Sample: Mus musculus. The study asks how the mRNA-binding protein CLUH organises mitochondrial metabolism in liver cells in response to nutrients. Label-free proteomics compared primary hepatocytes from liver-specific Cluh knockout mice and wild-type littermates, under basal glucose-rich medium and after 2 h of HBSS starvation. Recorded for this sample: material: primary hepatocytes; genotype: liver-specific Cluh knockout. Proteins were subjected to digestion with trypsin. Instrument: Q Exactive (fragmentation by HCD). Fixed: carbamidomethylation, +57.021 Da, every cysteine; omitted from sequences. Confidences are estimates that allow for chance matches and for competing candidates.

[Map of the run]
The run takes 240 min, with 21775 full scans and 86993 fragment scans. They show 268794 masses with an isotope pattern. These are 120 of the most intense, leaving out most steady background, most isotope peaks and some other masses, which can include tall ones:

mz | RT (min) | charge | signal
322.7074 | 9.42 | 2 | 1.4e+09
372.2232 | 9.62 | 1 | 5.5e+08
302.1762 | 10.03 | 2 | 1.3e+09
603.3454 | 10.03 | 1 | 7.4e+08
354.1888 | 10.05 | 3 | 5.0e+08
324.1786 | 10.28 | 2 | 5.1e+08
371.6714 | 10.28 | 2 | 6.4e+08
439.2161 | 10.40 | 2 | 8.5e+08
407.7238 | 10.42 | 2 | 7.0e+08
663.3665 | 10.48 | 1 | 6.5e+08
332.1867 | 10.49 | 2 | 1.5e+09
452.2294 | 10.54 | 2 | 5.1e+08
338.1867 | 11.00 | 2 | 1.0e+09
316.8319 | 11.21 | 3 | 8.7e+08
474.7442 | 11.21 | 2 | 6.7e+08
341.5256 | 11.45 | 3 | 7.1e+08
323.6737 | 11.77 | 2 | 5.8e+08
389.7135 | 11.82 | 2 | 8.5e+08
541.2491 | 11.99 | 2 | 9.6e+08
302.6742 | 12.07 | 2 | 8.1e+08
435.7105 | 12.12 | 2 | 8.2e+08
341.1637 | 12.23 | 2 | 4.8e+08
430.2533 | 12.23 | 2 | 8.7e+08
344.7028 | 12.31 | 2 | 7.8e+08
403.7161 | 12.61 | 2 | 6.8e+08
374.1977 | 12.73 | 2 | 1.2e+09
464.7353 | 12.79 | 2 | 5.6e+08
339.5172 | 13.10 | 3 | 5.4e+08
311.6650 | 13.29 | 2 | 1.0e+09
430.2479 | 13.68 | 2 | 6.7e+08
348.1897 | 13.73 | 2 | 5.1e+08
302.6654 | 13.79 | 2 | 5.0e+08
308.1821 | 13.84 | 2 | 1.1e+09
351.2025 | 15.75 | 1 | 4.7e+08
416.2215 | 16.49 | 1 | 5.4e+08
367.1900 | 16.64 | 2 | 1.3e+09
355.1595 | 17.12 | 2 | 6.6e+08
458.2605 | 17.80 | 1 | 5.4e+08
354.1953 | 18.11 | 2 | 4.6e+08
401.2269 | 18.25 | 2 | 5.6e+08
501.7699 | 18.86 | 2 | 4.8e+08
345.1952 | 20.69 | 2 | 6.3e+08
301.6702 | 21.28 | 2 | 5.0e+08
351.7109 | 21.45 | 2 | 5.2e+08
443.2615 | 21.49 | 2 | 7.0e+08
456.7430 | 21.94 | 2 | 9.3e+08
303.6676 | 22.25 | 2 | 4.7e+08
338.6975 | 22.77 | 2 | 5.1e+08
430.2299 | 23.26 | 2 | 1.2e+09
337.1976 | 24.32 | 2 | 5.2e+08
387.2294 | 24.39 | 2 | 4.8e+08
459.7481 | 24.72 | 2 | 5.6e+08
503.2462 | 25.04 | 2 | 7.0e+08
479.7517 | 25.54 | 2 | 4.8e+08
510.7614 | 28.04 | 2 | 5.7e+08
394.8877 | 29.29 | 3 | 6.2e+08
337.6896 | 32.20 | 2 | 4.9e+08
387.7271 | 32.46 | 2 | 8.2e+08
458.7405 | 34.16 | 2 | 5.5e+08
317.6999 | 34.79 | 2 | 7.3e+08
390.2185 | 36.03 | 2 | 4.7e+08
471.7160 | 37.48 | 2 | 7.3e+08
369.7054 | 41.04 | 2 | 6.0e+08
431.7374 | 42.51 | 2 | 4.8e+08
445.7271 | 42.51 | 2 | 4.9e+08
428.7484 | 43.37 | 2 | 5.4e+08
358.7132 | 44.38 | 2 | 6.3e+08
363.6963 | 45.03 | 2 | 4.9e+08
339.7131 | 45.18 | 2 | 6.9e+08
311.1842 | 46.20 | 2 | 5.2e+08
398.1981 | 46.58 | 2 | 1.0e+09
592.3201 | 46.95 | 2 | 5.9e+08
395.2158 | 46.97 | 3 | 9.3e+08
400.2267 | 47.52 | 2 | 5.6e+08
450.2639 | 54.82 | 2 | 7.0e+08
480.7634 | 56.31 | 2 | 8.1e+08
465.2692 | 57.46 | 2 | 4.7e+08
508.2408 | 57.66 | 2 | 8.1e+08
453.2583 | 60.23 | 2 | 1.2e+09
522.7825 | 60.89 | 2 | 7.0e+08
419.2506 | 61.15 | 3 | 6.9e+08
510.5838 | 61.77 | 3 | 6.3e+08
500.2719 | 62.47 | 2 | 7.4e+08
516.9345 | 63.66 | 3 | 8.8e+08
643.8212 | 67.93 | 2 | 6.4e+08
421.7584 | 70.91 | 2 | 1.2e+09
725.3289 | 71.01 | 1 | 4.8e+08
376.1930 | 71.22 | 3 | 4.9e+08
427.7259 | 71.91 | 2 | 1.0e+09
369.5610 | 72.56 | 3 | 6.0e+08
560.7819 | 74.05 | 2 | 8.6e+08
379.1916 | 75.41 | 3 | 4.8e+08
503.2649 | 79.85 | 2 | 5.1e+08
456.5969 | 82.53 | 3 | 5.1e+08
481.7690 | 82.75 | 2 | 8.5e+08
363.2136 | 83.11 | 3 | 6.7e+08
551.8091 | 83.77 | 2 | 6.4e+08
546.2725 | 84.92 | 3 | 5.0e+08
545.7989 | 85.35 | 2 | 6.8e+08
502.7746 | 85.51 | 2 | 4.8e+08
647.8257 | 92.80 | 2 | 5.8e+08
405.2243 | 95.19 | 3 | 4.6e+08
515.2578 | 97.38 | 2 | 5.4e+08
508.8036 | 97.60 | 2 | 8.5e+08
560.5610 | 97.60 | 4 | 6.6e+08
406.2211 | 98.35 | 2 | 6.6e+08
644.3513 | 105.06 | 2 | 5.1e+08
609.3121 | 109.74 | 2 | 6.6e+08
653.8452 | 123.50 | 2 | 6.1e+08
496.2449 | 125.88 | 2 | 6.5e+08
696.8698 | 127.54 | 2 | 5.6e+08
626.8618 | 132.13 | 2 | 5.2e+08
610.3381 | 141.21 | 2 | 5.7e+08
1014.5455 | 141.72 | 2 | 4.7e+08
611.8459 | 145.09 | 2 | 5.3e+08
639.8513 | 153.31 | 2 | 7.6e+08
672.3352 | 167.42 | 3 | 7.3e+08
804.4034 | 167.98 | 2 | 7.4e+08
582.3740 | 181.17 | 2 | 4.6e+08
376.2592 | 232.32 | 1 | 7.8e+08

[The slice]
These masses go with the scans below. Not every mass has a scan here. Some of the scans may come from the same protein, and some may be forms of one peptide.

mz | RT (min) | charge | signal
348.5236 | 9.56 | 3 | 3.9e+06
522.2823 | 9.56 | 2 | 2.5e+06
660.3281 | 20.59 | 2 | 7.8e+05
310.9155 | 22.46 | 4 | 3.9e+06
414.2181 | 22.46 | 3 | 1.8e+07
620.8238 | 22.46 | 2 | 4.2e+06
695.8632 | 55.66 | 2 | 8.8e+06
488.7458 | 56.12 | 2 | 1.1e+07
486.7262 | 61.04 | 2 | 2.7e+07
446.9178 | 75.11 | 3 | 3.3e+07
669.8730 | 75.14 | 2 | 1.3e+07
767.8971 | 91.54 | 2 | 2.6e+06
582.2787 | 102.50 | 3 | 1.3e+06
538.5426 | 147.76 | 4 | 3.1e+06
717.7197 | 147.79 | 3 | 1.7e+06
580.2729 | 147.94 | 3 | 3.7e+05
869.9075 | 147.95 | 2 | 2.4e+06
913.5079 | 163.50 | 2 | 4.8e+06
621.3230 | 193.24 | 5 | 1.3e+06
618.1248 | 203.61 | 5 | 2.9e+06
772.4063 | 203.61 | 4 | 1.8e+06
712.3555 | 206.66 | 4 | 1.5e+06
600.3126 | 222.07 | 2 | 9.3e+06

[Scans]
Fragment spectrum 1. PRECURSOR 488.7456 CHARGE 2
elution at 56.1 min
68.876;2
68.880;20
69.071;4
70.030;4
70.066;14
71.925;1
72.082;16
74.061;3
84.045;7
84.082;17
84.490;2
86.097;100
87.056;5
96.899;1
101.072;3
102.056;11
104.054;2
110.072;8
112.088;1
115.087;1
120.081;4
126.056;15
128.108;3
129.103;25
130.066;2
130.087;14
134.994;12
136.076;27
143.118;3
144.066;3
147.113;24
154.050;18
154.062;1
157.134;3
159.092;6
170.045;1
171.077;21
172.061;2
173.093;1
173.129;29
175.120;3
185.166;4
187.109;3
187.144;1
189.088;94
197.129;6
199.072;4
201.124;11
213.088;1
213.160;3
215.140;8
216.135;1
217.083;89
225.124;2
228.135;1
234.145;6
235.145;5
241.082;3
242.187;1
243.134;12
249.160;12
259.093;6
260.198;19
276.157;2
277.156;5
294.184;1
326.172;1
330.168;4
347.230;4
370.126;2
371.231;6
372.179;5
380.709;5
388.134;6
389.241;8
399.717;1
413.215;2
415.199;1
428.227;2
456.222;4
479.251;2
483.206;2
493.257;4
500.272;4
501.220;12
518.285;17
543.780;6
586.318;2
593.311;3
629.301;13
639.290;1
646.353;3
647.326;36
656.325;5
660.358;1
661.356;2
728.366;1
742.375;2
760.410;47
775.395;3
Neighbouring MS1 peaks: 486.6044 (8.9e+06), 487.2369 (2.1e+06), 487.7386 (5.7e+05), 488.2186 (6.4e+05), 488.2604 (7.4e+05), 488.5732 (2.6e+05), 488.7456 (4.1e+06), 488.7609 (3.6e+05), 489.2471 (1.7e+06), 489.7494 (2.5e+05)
Sequence: SEIEEELK
Probability: 0.50
Competing matches: SELEEELK 0.50
Leucine and isoleucine cannot be told apart here.
From: Tropomyosin alpha-3 chain (Tpm3, P21107) (or a close relative)
Fragment assignments (top candidate): y1+ 147.11 | y2+ 260.20 | y3+ 389.24 | y4+ 518.29 | y5+ 647.33 | y6+ 760.41 | y6++ 380.71 | b2+ 217.08 | b3+ 330.17 | y1-H2O+ 129.10 | y1-NH3+ 130.09 | y2-H2O+ 242.19 | y3-H2O+ 371.23 | y4-H2O+ 500.27 | b2-H2O+ 199.07 | a2+ 189.09 | int. EI-CO 215.14 | int. EI-H2O 225.12 | int. EE-H2O 241.08 | int. EI 243.13 | int. EE 259.09 | int. EEE-H2O 370.13 | int. EIE 372.18 | int. EEE 388.13 | int. EIEE 501.22 | imm E-H2O 84.05 | imm K-NH3 84.08 | imm L/I 86.10 | imm E 102.06

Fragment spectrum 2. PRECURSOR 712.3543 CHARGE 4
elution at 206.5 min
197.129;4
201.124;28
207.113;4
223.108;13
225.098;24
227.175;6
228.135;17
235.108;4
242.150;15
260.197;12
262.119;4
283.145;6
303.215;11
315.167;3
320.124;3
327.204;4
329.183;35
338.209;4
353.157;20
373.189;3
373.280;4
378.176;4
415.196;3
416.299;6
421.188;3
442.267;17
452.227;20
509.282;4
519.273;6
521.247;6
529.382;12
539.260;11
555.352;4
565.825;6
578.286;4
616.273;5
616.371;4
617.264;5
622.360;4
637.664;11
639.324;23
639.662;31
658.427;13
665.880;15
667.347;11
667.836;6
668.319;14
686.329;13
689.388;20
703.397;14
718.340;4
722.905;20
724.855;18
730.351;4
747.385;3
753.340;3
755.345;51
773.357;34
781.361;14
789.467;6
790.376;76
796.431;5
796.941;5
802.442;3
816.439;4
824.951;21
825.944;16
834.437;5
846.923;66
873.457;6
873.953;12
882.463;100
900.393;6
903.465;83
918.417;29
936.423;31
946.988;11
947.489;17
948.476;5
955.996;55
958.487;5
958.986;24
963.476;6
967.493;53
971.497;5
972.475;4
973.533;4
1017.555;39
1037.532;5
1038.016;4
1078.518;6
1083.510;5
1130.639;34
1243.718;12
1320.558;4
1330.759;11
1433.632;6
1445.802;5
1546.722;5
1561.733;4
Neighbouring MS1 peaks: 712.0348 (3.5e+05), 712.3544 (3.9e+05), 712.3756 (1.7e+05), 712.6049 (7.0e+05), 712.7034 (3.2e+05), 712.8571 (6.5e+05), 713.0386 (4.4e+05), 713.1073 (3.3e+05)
Sequence: not identified

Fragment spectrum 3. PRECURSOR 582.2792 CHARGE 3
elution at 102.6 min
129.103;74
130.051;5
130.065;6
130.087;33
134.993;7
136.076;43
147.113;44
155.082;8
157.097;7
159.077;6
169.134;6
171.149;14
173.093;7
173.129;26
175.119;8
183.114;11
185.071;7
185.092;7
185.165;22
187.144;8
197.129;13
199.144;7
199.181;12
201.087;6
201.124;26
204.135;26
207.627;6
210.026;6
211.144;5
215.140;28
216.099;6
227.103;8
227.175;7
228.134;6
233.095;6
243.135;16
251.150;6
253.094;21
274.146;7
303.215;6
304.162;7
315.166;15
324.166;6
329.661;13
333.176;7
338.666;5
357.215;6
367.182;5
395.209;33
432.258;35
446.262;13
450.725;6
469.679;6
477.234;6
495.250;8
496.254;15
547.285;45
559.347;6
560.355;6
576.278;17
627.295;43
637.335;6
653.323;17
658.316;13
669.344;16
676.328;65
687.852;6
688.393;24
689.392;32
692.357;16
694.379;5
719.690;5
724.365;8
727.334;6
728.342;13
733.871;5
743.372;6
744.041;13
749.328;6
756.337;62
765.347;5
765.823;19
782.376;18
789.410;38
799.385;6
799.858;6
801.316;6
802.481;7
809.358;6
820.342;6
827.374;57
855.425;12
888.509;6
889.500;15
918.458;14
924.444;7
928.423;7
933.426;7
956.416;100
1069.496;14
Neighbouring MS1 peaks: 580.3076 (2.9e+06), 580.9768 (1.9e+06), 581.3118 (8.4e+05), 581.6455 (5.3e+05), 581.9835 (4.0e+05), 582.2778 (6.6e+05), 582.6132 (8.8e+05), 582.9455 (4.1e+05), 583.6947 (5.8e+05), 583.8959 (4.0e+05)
Sequence: (-17.03)-QVREMEAELEDERK
Probability: 0.99
From: Myosin-9 (Myh9, Q8VDD5)
Fragment assignments: y1+ 147.11 | y2+ 303.22 | y3+ 432.26 | y4+ 547.29 | y4++ 274.15 | y5+ 676.33 | y5++ 338.67 | y6+ 789.41 | y6++ 395.21 | y7+ 918.46 | y8++ 495.25 | b4+ 496.25 | b5+ 627.30 | b6+ 756.34 | b7+ 827.37 | b8+ 956.42 | b9+ 1069.50 | b13++ 799.86 | y1-H2O+ 129.10 | y1-NH3+ 130.09 | y3-H2O++ 207.63 | y5-H2O+ 658.32 | y5-H2O++ 329.66 | y7-H2O++ 450.73 | b7-H2O+ 809.36 | a2+ 183.11 | a6+ 728.34 | a7+ 799.39 | a8+ 928.42 | precursor-H2O+++ 576.28 | int. EA-CO 173.09 | int. EA 201.09 | int. EL-CO 215.14 | int. EL 243.14
Further peaks fit a co-eluting peptide: VSHVSTGGGASLELLEGK, charge 3, m/z 580.98; its peaks: y2+ 204.14 | b3+ 324.17 | y3+ 333.18 | y4+ 446.26 | y5+ 559.35 | y6+ 688.39 | b9+ 782.38 | y8+ 888.51

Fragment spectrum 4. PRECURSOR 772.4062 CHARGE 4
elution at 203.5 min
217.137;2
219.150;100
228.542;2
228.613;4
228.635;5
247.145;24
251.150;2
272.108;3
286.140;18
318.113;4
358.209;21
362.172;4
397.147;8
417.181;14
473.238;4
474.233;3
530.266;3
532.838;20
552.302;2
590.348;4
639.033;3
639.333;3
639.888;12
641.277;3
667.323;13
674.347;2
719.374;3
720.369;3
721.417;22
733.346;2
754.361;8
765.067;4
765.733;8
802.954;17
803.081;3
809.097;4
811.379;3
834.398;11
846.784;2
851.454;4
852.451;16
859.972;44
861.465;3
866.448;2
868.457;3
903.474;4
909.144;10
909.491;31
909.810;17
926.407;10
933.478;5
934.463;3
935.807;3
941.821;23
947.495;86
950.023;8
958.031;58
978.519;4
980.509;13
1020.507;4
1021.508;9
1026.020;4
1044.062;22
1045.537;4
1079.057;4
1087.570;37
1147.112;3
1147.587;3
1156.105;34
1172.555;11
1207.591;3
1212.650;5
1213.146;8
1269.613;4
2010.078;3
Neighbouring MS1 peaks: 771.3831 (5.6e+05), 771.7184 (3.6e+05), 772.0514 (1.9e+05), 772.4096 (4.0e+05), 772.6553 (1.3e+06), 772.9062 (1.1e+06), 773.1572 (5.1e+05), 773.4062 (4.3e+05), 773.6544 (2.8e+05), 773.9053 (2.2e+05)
Sequence: FVDGLMIHSGDPVNYYVDTAVRHVLLR
Probability: 0.99
From: Small ribosomal subunit protein uS3 (Rps3, P62908)
Fragment assignments: y9++ 532.84 | y10++ 590.35 | y11++ 639.89 | y12++ 721.42 | y13++ 802.95 | y14++ 859.97 | y15++ 909.49 | y16++ 958.03 | y16+++ 639.03 | y18++ 1044.06 | y19++ 1087.57 | y20++ 1156.11 | y21++ 1212.65 | y22+++ 852.45 | y24+++ 909.14 | y25+++ 947.50 | y26+++ 980.51 | b2+ 247.15 | b3+ 362.17 | b11+ 1172.56 | b12+ 1269.61 | y14-NH3++ 851.45 | y19-NH3++ 1079.06 | y20-H2O++ 1147.11 | y20-NH3++ 1147.59 | b14-NH3++ 733.35 | a2+ 219.15 | int. IH 251.15 | int. DGL 286.14 | int. HSGD 397.15 | int. DGLM 417.18 | int. PVNY 474.23 | y21++ isotope 1213.15
Further peaks fit a co-eluting peptide: GTMLGKIEFEGQSVDFVDPNK, charge 3, m/z 771.05; its peaks: y3+ 358.21 | y4+ 473.24 | y6+ 719.37 | y7+ 834.40 | y9+ 1020.51

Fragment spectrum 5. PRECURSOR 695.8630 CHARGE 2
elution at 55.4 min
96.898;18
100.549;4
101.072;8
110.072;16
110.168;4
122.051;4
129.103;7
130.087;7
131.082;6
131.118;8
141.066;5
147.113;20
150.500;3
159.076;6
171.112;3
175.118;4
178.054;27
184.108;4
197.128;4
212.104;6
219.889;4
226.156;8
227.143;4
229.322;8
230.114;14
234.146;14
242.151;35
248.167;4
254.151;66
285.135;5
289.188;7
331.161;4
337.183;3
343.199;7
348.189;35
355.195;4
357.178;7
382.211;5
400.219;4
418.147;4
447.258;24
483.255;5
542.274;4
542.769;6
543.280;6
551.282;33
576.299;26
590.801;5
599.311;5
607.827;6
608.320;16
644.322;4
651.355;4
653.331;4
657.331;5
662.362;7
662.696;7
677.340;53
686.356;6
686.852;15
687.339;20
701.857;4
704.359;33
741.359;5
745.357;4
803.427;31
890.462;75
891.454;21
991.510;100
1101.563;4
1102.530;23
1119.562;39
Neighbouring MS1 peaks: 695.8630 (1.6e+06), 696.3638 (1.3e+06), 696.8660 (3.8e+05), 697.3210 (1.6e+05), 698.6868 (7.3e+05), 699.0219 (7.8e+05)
Sequence: GTIQTSVQEVNSK
Probability: 0.99
From: Basigin (Bsg, P18572)
Fragment assignments: y1+ 147.11 | y2+ 234.15 | y3+ 348.19 | y4+ 447.26 | y5+ 576.30 | y6+ 704.36 | y7+ 803.43 | y8+ 890.46 | y9+ 991.51 | y10+ 1119.56 | b2+ 159.08 | b4+ 400.22 | y1-H2O+ 129.10 | y1-NH3+ 130.09 | y3-NH3+ 331.16 | y6-H2O+ 686.36 | y10-H2O+ 1101.56 | y10-NH3+ 1102.53 | y10-H2O++ 551.28 | y11-H2O++ 607.83 | y11-NH3++ 608.32 | b2-H2O+ 141.07 | b3-H2O+ 254.15 | b4-H2O+ 382.21 | b5-H2O+ 483.26 | a2+ 131.08 | precursor-H2O++ 686.85 | int. QT-H2O 212.10 | int. QT 230.11 | int. IQ 242.15 | int. TIQ 343.20 | int. VQE 357.18 | imm Q 101.07

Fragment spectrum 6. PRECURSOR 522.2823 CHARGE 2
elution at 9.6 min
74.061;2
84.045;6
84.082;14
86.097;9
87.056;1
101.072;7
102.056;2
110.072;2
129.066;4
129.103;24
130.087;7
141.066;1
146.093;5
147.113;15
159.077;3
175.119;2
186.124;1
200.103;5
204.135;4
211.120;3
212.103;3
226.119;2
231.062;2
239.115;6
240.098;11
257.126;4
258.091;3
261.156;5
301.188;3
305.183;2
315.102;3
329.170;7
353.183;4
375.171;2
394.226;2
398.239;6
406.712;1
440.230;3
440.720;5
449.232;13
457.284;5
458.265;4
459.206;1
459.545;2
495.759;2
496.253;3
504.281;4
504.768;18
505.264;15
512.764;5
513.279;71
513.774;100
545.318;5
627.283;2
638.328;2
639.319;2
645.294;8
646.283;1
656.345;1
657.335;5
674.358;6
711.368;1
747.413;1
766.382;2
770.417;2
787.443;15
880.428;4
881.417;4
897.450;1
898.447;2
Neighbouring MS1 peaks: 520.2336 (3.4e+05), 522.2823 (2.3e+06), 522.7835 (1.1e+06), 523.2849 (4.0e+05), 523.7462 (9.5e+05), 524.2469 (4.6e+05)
Sequence: QQLERQNK
Probability: 0.99
From: Myosin-9 (Myh9, Q8VDD5) (or a close relative)
Fragment assignments: y1+ 147.11 | y2+ 261.16 | y4+ 545.32 | y5+ 674.36 | y6+ 787.44 | y6++ 394.23 | b2+ 257.13 | b7+ 897.45 | b7++ 449.23 | y1-H2O+ 129.10 | y1-NH3+ 130.09 | y5-H2O+ 656.35 | y5-NH3+ 657.34 | y5-NH3++ 329.17 | y6-NH3+ 770.42 | b2-H2O+ 239.12 | b2-NH3+ 240.10 | b3-NH3+ 353.18 | b5-NH3+ 638.33 | b6-NH3+ 766.38 | b7-NH3+ 880.43 | b7-H2O++ 440.23 | b7-NH3++ 440.72 | a1+ 101.07 | precursor-H2O++ 513.28 | precursor-NH3++ 513.77 | imm E-H2O 84.05 | imm K-NH3 84.08 | imm L/I 86.10 | imm N 87.06 | imm E 102.06

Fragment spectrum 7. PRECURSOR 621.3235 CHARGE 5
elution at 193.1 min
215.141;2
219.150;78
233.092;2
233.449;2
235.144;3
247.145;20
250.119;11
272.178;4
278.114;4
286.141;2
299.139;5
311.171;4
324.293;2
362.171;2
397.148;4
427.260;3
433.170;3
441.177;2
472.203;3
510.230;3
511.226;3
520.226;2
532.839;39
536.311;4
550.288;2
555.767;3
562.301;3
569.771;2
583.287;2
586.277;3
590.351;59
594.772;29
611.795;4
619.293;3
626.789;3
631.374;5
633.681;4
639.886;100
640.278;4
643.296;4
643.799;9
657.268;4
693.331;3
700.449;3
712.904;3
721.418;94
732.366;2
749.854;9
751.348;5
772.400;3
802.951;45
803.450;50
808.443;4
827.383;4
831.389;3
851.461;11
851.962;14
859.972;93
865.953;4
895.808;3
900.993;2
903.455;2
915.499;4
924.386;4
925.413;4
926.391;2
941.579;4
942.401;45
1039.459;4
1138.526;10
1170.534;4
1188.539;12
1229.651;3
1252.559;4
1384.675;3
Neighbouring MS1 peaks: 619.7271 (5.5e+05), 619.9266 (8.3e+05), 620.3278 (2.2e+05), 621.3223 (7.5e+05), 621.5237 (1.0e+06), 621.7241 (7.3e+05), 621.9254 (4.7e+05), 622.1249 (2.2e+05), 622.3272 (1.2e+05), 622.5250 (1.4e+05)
Relative to scan 4, this peptide measures about 15.99 Da heavier. Shared peaks include scan 4's b2+, b3+, y9++, y10++, y11++, y12++, y13++ and y14++. Shifted by that mass: scan 4's b11+ to 1188.54.
Sequence: FVDGLM(+15.99)IHSGDPVNYYVDTAVRHVLLR
Probability: 0.90
From: Small ribosomal subunit protein uS3 (Rps3, P62908)
Fragment assignments: y9++ 532.84 | y10++ 590.35 | y11++ 639.89 | y12++ 721.42 | y13++ 802.95 | y14++ 859.97 | b2+ 247.15 | b3+ 362.17 | b11+ 1188.54 | b11++ 594.77 | b12++ 643.30 | b14++ 749.85 | b15++ 831.39 | y11-NH3++ 631.37 | y12-NH3++ 712.90 | y14-NH3++ 851.46 | y15-NH3++ 900.99 | b11-H2O+ 1170.53 | a2+ 219.15 | int. NY-CO 250.12 | int. NY 278.11 | int. DGL 286.14 | int. PVN 311.17 | int. HSGD 397.15 | int. NYY 441.18 | y13++ isotope 803.45 | y14-NH3++ isotope 851.96

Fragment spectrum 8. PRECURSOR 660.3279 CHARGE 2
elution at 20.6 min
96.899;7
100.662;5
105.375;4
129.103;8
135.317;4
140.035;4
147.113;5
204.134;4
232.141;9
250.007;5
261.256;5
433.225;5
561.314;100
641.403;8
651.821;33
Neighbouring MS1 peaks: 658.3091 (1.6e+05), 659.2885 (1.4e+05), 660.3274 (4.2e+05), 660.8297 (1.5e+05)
Sequence: unassigned

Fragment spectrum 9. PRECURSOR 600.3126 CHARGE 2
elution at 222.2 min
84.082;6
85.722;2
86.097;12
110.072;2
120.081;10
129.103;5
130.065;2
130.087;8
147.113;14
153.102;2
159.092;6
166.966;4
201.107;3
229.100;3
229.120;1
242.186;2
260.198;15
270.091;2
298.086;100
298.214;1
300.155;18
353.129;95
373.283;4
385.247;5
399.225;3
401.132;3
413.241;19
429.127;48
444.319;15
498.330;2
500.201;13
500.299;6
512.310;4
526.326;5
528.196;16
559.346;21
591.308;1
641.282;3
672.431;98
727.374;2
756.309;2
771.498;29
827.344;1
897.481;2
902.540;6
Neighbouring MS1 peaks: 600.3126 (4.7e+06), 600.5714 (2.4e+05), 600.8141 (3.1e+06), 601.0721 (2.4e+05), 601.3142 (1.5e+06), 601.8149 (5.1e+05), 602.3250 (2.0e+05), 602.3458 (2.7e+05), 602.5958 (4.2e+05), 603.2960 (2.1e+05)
Sequence: no reliable match

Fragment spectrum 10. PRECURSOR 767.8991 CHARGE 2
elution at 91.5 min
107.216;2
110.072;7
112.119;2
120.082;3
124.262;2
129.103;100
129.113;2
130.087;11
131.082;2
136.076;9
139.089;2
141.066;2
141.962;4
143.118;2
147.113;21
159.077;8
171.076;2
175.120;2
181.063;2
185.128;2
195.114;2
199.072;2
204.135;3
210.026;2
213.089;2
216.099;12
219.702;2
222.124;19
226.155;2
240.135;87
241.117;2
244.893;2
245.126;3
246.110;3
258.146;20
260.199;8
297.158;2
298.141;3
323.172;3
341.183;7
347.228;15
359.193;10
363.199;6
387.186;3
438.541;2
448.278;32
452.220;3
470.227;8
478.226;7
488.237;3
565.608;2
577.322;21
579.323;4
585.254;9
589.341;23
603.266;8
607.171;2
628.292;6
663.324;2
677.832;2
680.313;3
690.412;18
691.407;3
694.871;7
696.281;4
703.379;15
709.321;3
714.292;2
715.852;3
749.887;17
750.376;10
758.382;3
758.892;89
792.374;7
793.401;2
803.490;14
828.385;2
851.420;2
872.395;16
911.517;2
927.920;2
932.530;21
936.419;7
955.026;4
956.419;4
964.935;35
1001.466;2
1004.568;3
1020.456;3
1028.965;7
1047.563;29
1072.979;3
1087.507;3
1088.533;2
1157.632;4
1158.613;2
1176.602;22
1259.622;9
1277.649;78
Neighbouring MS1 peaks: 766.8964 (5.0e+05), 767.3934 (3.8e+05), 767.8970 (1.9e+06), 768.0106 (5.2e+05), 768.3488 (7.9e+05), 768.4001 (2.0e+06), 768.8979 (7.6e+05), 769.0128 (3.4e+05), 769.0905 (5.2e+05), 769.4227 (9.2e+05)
Sequence: not identified

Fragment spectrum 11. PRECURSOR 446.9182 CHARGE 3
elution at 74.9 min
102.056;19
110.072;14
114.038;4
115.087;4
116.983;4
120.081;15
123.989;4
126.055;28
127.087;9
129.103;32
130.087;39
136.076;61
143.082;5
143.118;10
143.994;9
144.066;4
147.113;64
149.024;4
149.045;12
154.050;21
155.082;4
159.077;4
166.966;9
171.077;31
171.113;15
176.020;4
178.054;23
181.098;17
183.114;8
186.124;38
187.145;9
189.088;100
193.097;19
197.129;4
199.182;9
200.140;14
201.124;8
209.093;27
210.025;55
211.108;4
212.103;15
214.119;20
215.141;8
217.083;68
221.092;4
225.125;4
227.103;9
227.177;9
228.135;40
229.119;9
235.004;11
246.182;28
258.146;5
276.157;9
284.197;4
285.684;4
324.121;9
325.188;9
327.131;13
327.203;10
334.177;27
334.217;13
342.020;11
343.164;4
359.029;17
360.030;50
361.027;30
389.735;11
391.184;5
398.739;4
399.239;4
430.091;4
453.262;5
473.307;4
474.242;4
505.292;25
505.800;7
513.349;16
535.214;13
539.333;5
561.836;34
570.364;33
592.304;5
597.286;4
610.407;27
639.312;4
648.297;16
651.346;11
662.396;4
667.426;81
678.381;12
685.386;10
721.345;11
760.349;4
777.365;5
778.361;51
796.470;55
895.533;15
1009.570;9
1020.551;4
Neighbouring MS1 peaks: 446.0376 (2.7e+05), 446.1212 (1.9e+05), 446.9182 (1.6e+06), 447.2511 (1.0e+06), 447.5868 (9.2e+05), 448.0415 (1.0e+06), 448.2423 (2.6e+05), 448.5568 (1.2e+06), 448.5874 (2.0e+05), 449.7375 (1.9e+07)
Sequence: SEINVEGPPRIK
Probability: 0.99
From: Basigin (Bsg, P18572)
Fragment assignments: y1+ 147.11 | y4+ 513.35 | y5+ 610.41 | y6+ 667.43 | y6++ 334.22 | y7+ 796.47 | y7++ 398.74 | y8+ 895.53 | y9+ 1009.57 | y9++ 505.29 | y10++ 561.84 | b2+ 217.08 | y1-H2O+ 129.10 | y1-NH3+ 130.09 | y3-NH3++ 200.14 | y7-H2O++ 389.74 | a2+ 189.09 | int. INV 327.20 | int. NVE 343.16 | imm E 102.06

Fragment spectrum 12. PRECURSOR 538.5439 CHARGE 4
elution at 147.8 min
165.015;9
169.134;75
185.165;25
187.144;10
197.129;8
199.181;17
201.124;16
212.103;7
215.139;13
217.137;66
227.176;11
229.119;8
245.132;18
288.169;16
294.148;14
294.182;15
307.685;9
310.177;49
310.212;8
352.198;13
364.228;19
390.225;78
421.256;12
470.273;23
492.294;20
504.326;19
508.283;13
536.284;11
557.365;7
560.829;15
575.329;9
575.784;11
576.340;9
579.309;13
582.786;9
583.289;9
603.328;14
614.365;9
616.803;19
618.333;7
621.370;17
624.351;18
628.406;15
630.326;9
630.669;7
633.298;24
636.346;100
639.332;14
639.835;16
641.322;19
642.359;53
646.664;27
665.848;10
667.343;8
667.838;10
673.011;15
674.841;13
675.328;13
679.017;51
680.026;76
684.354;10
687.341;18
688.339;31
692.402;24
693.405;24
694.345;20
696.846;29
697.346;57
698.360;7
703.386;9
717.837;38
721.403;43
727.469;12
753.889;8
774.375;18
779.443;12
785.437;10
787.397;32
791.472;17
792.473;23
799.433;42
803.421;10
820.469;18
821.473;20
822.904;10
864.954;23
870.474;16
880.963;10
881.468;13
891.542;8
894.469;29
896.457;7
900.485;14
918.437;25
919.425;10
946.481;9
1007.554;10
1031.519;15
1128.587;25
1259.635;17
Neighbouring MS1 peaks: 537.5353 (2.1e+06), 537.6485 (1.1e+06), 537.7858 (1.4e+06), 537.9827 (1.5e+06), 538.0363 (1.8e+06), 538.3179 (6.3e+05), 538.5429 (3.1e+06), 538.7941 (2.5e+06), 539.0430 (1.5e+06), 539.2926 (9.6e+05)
Sequence: IMVSRSELDLLDIRAEYK
Probability: 0.99
From: Annexin A11 (Anxa11, P97384)
Fragment assignments: y2+ 310.18 | y6+ 779.44 | y6++ 390.23 | y7+ 894.47 | y8+ 1007.55 | y9++ 560.83 | y10++ 618.33 | y15+++ 603.33 | y16+++ 636.35 | y17+++ 680.03 | b2+ 245.13 | b9+ 1031.52 | a2+ 217.14 | int. IRAE 470.27

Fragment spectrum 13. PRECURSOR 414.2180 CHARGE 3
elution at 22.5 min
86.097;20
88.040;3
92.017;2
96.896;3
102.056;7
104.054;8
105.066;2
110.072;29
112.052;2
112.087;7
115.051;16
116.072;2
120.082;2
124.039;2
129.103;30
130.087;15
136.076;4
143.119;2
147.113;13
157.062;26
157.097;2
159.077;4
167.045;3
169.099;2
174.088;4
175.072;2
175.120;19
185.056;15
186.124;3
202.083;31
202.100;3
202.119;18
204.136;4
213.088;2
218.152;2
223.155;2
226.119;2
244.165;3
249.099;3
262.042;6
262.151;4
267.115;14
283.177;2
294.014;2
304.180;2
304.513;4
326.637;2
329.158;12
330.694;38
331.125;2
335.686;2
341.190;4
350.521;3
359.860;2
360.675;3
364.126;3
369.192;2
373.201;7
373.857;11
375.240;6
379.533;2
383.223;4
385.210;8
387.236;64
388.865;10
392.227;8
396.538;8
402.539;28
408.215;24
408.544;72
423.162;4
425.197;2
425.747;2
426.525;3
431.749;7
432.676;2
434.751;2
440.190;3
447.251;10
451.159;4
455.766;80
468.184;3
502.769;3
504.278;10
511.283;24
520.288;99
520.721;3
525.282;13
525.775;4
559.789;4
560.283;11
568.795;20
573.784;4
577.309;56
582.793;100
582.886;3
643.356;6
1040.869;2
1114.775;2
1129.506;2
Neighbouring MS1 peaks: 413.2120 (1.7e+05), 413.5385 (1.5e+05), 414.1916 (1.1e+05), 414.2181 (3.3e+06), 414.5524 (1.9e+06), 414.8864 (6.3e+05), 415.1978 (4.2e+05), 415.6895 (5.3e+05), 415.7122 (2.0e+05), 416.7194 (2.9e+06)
Sequence: SNEHIRELSR
Probability: 0.99
From: Annexin A11 (Anxa11, P97384)
Fragment assignments: y1+ 175.12 | y2+ 262.15 | y3+ 375.24 | y4+ 504.28 | y5++ 330.69 | y6++ 387.24 | y7++ 455.77 | y7+++ 304.18 | y8++ 520.29 | y9++ 577.31 | y9+++ 385.21 | b2+ 202.08 | b3+ 331.13 | b4+ 468.18 | b6++ 369.19 | y5-NH3+ 643.36 | y7-NH3++ 447.25 | y8-H2O++ 511.28 | y9-NH3++ 568.80 | b2-NH3+ 185.06 | b4-NH3+ 451.16 | b6-NH3++ 360.68 | b7-NH3++ 425.20 | a2+ 174.09 | a4+ 440.19 | precursor-H2O+++ 408.22 | precursor-NH3+++ 408.54 | imm L/I 86.10 | imm E 102.06 | imm H 110.07 | imm R-NH3 112.09

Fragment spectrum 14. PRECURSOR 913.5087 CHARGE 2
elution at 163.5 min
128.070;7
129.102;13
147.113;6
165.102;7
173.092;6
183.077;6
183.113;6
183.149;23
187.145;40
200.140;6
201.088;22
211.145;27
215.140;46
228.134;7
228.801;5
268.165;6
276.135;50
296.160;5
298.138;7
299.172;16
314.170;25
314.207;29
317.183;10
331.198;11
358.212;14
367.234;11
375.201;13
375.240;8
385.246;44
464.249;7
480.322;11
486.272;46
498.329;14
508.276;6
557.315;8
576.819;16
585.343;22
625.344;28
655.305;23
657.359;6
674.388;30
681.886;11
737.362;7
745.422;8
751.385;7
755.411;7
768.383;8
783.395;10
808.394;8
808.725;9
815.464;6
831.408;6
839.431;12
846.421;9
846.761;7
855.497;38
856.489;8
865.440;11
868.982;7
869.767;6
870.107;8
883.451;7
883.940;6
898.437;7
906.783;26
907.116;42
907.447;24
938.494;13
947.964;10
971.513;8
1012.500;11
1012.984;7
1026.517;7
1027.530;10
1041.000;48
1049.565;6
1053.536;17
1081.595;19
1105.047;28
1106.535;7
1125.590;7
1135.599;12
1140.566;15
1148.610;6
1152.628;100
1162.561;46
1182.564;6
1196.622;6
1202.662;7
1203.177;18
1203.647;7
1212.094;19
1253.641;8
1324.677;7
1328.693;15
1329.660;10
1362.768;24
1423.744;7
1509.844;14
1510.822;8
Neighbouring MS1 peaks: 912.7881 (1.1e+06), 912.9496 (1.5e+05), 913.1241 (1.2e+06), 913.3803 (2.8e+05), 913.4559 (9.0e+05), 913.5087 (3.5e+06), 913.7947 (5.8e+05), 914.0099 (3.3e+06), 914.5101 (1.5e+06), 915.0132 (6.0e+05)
Sequence: unknown

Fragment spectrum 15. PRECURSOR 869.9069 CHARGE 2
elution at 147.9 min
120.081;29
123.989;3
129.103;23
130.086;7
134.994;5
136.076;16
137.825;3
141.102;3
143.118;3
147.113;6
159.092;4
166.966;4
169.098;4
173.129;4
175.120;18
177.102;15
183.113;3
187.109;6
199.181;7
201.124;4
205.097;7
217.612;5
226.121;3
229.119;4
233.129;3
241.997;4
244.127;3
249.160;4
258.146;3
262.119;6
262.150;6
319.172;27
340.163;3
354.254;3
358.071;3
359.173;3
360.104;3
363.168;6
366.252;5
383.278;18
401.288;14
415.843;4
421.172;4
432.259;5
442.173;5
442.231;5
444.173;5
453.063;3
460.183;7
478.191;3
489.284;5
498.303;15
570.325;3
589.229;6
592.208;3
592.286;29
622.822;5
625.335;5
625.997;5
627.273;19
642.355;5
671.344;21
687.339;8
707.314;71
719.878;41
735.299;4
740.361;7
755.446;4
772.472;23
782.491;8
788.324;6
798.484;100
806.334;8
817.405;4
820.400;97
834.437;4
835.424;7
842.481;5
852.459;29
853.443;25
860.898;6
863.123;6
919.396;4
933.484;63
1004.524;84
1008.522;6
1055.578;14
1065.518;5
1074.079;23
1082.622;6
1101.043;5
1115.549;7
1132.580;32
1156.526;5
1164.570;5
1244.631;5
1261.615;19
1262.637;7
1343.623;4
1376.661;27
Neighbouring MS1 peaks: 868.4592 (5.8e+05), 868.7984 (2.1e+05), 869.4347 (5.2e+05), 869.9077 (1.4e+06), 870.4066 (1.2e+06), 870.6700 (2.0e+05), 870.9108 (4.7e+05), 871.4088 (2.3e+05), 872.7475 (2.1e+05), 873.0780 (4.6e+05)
Sequence: GFGTDEQAIIDCLGSR
Probability: 0.99
From: Annexin A11 (Anxa11, P97384)
Fragment assignments: y1+ 175.12 | y2+ 262.15 | y3+ 319.17 | y4+ 432.26 | y5+ 592.29 | y6+ 707.31 | y7+ 820.40 | y8+ 933.48 | y9+ 1004.52 | y10+ 1132.58 | y11+ 1261.62 | y12+ 1376.66 | b2+ 205.10 | b3+ 262.12 | b4+ 363.17 | b5+ 478.19 | b7+ 735.30 | b8+ 806.33 | y10-NH3+ 1115.55 | b5-H2O+ 460.18 | b6-H2O+ 589.23 | b8-H2O+ 788.32 | a2+ 177.10 | precursor-H2O++ 860.90 | int. ID-CO 201.12 | int. ID 229.12 | int. LGS 258.15 | int. FGTD 421.17 | int. EQAI 442.23 | int. DEQA 444.17 | imm F 120.08

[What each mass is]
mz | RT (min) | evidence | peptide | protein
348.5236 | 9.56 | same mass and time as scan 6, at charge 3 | QQLERQNK | Myh9 (or a close relative)
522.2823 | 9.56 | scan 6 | QQLERQNK | Myh9 (or a close relative)
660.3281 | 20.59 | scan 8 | unlabelled | -
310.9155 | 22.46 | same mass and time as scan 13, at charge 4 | SNEHIRELSR | Anxa11
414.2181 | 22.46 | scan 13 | SNEHIRELSR | Anxa11
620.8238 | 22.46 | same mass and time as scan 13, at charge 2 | SNEHIRELSR | Anxa11
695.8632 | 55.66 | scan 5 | GTIQTSVQEVNSK | Bsg
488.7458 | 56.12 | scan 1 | SEIEEELK (I or L uncertain) | Tpm3 (or a close relative)
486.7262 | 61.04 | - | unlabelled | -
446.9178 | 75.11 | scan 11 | SEINVEGPPRIK | Bsg
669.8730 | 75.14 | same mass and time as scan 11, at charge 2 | SEINVEGPPRIK | Bsg
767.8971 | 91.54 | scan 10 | unlabelled | -
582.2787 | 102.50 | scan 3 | (-17.03)-QVREMEAELEDERK | Myh9
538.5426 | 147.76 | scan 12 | IMVSRSELDLLDIRAEYK | Anxa11
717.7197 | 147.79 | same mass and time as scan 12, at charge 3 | IMVSRSELDLLDIRAEYK | Anxa11
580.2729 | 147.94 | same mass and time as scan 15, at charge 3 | GFGTDEQAIIDCLGSR | Anxa11
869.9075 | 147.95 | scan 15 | GFGTDEQAIIDCLGSR | Anxa11
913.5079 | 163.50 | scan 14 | unlabelled | -
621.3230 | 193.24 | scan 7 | FVDGLM(+15.99)IHSGDPVNYYVDTAVRHVLLR | Rps3
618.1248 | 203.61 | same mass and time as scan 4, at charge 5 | FVDGLMIHSGDPVNYYVDTAVRHVLLR | Rps3
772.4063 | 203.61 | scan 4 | FVDGLMIHSGDPVNYYVDTAVRHVLLR | Rps3
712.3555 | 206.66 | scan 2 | unlabelled | -
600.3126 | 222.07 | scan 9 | unlabelled | -

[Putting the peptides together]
- Scans 3 and 6: 2 peptides of Myosin-9 (Myh9, Q8VDD5). These scans cover residues 1590-1603 and 1781-1788 of its 1960 residues. 1 of the peptides could also come from a close relative.
- Scans 5 and 11: 2 peptides of Basigin (Bsg, P18572). These scans cover residues 140-152 and 213-224 of its 389 residues.
- Scans 12, 13 and 15: 3 peptides of Annexin A11 (Anxa11, P97384). These scans cover residues 213-228, 301-310 and 455-472 of its 503 residues.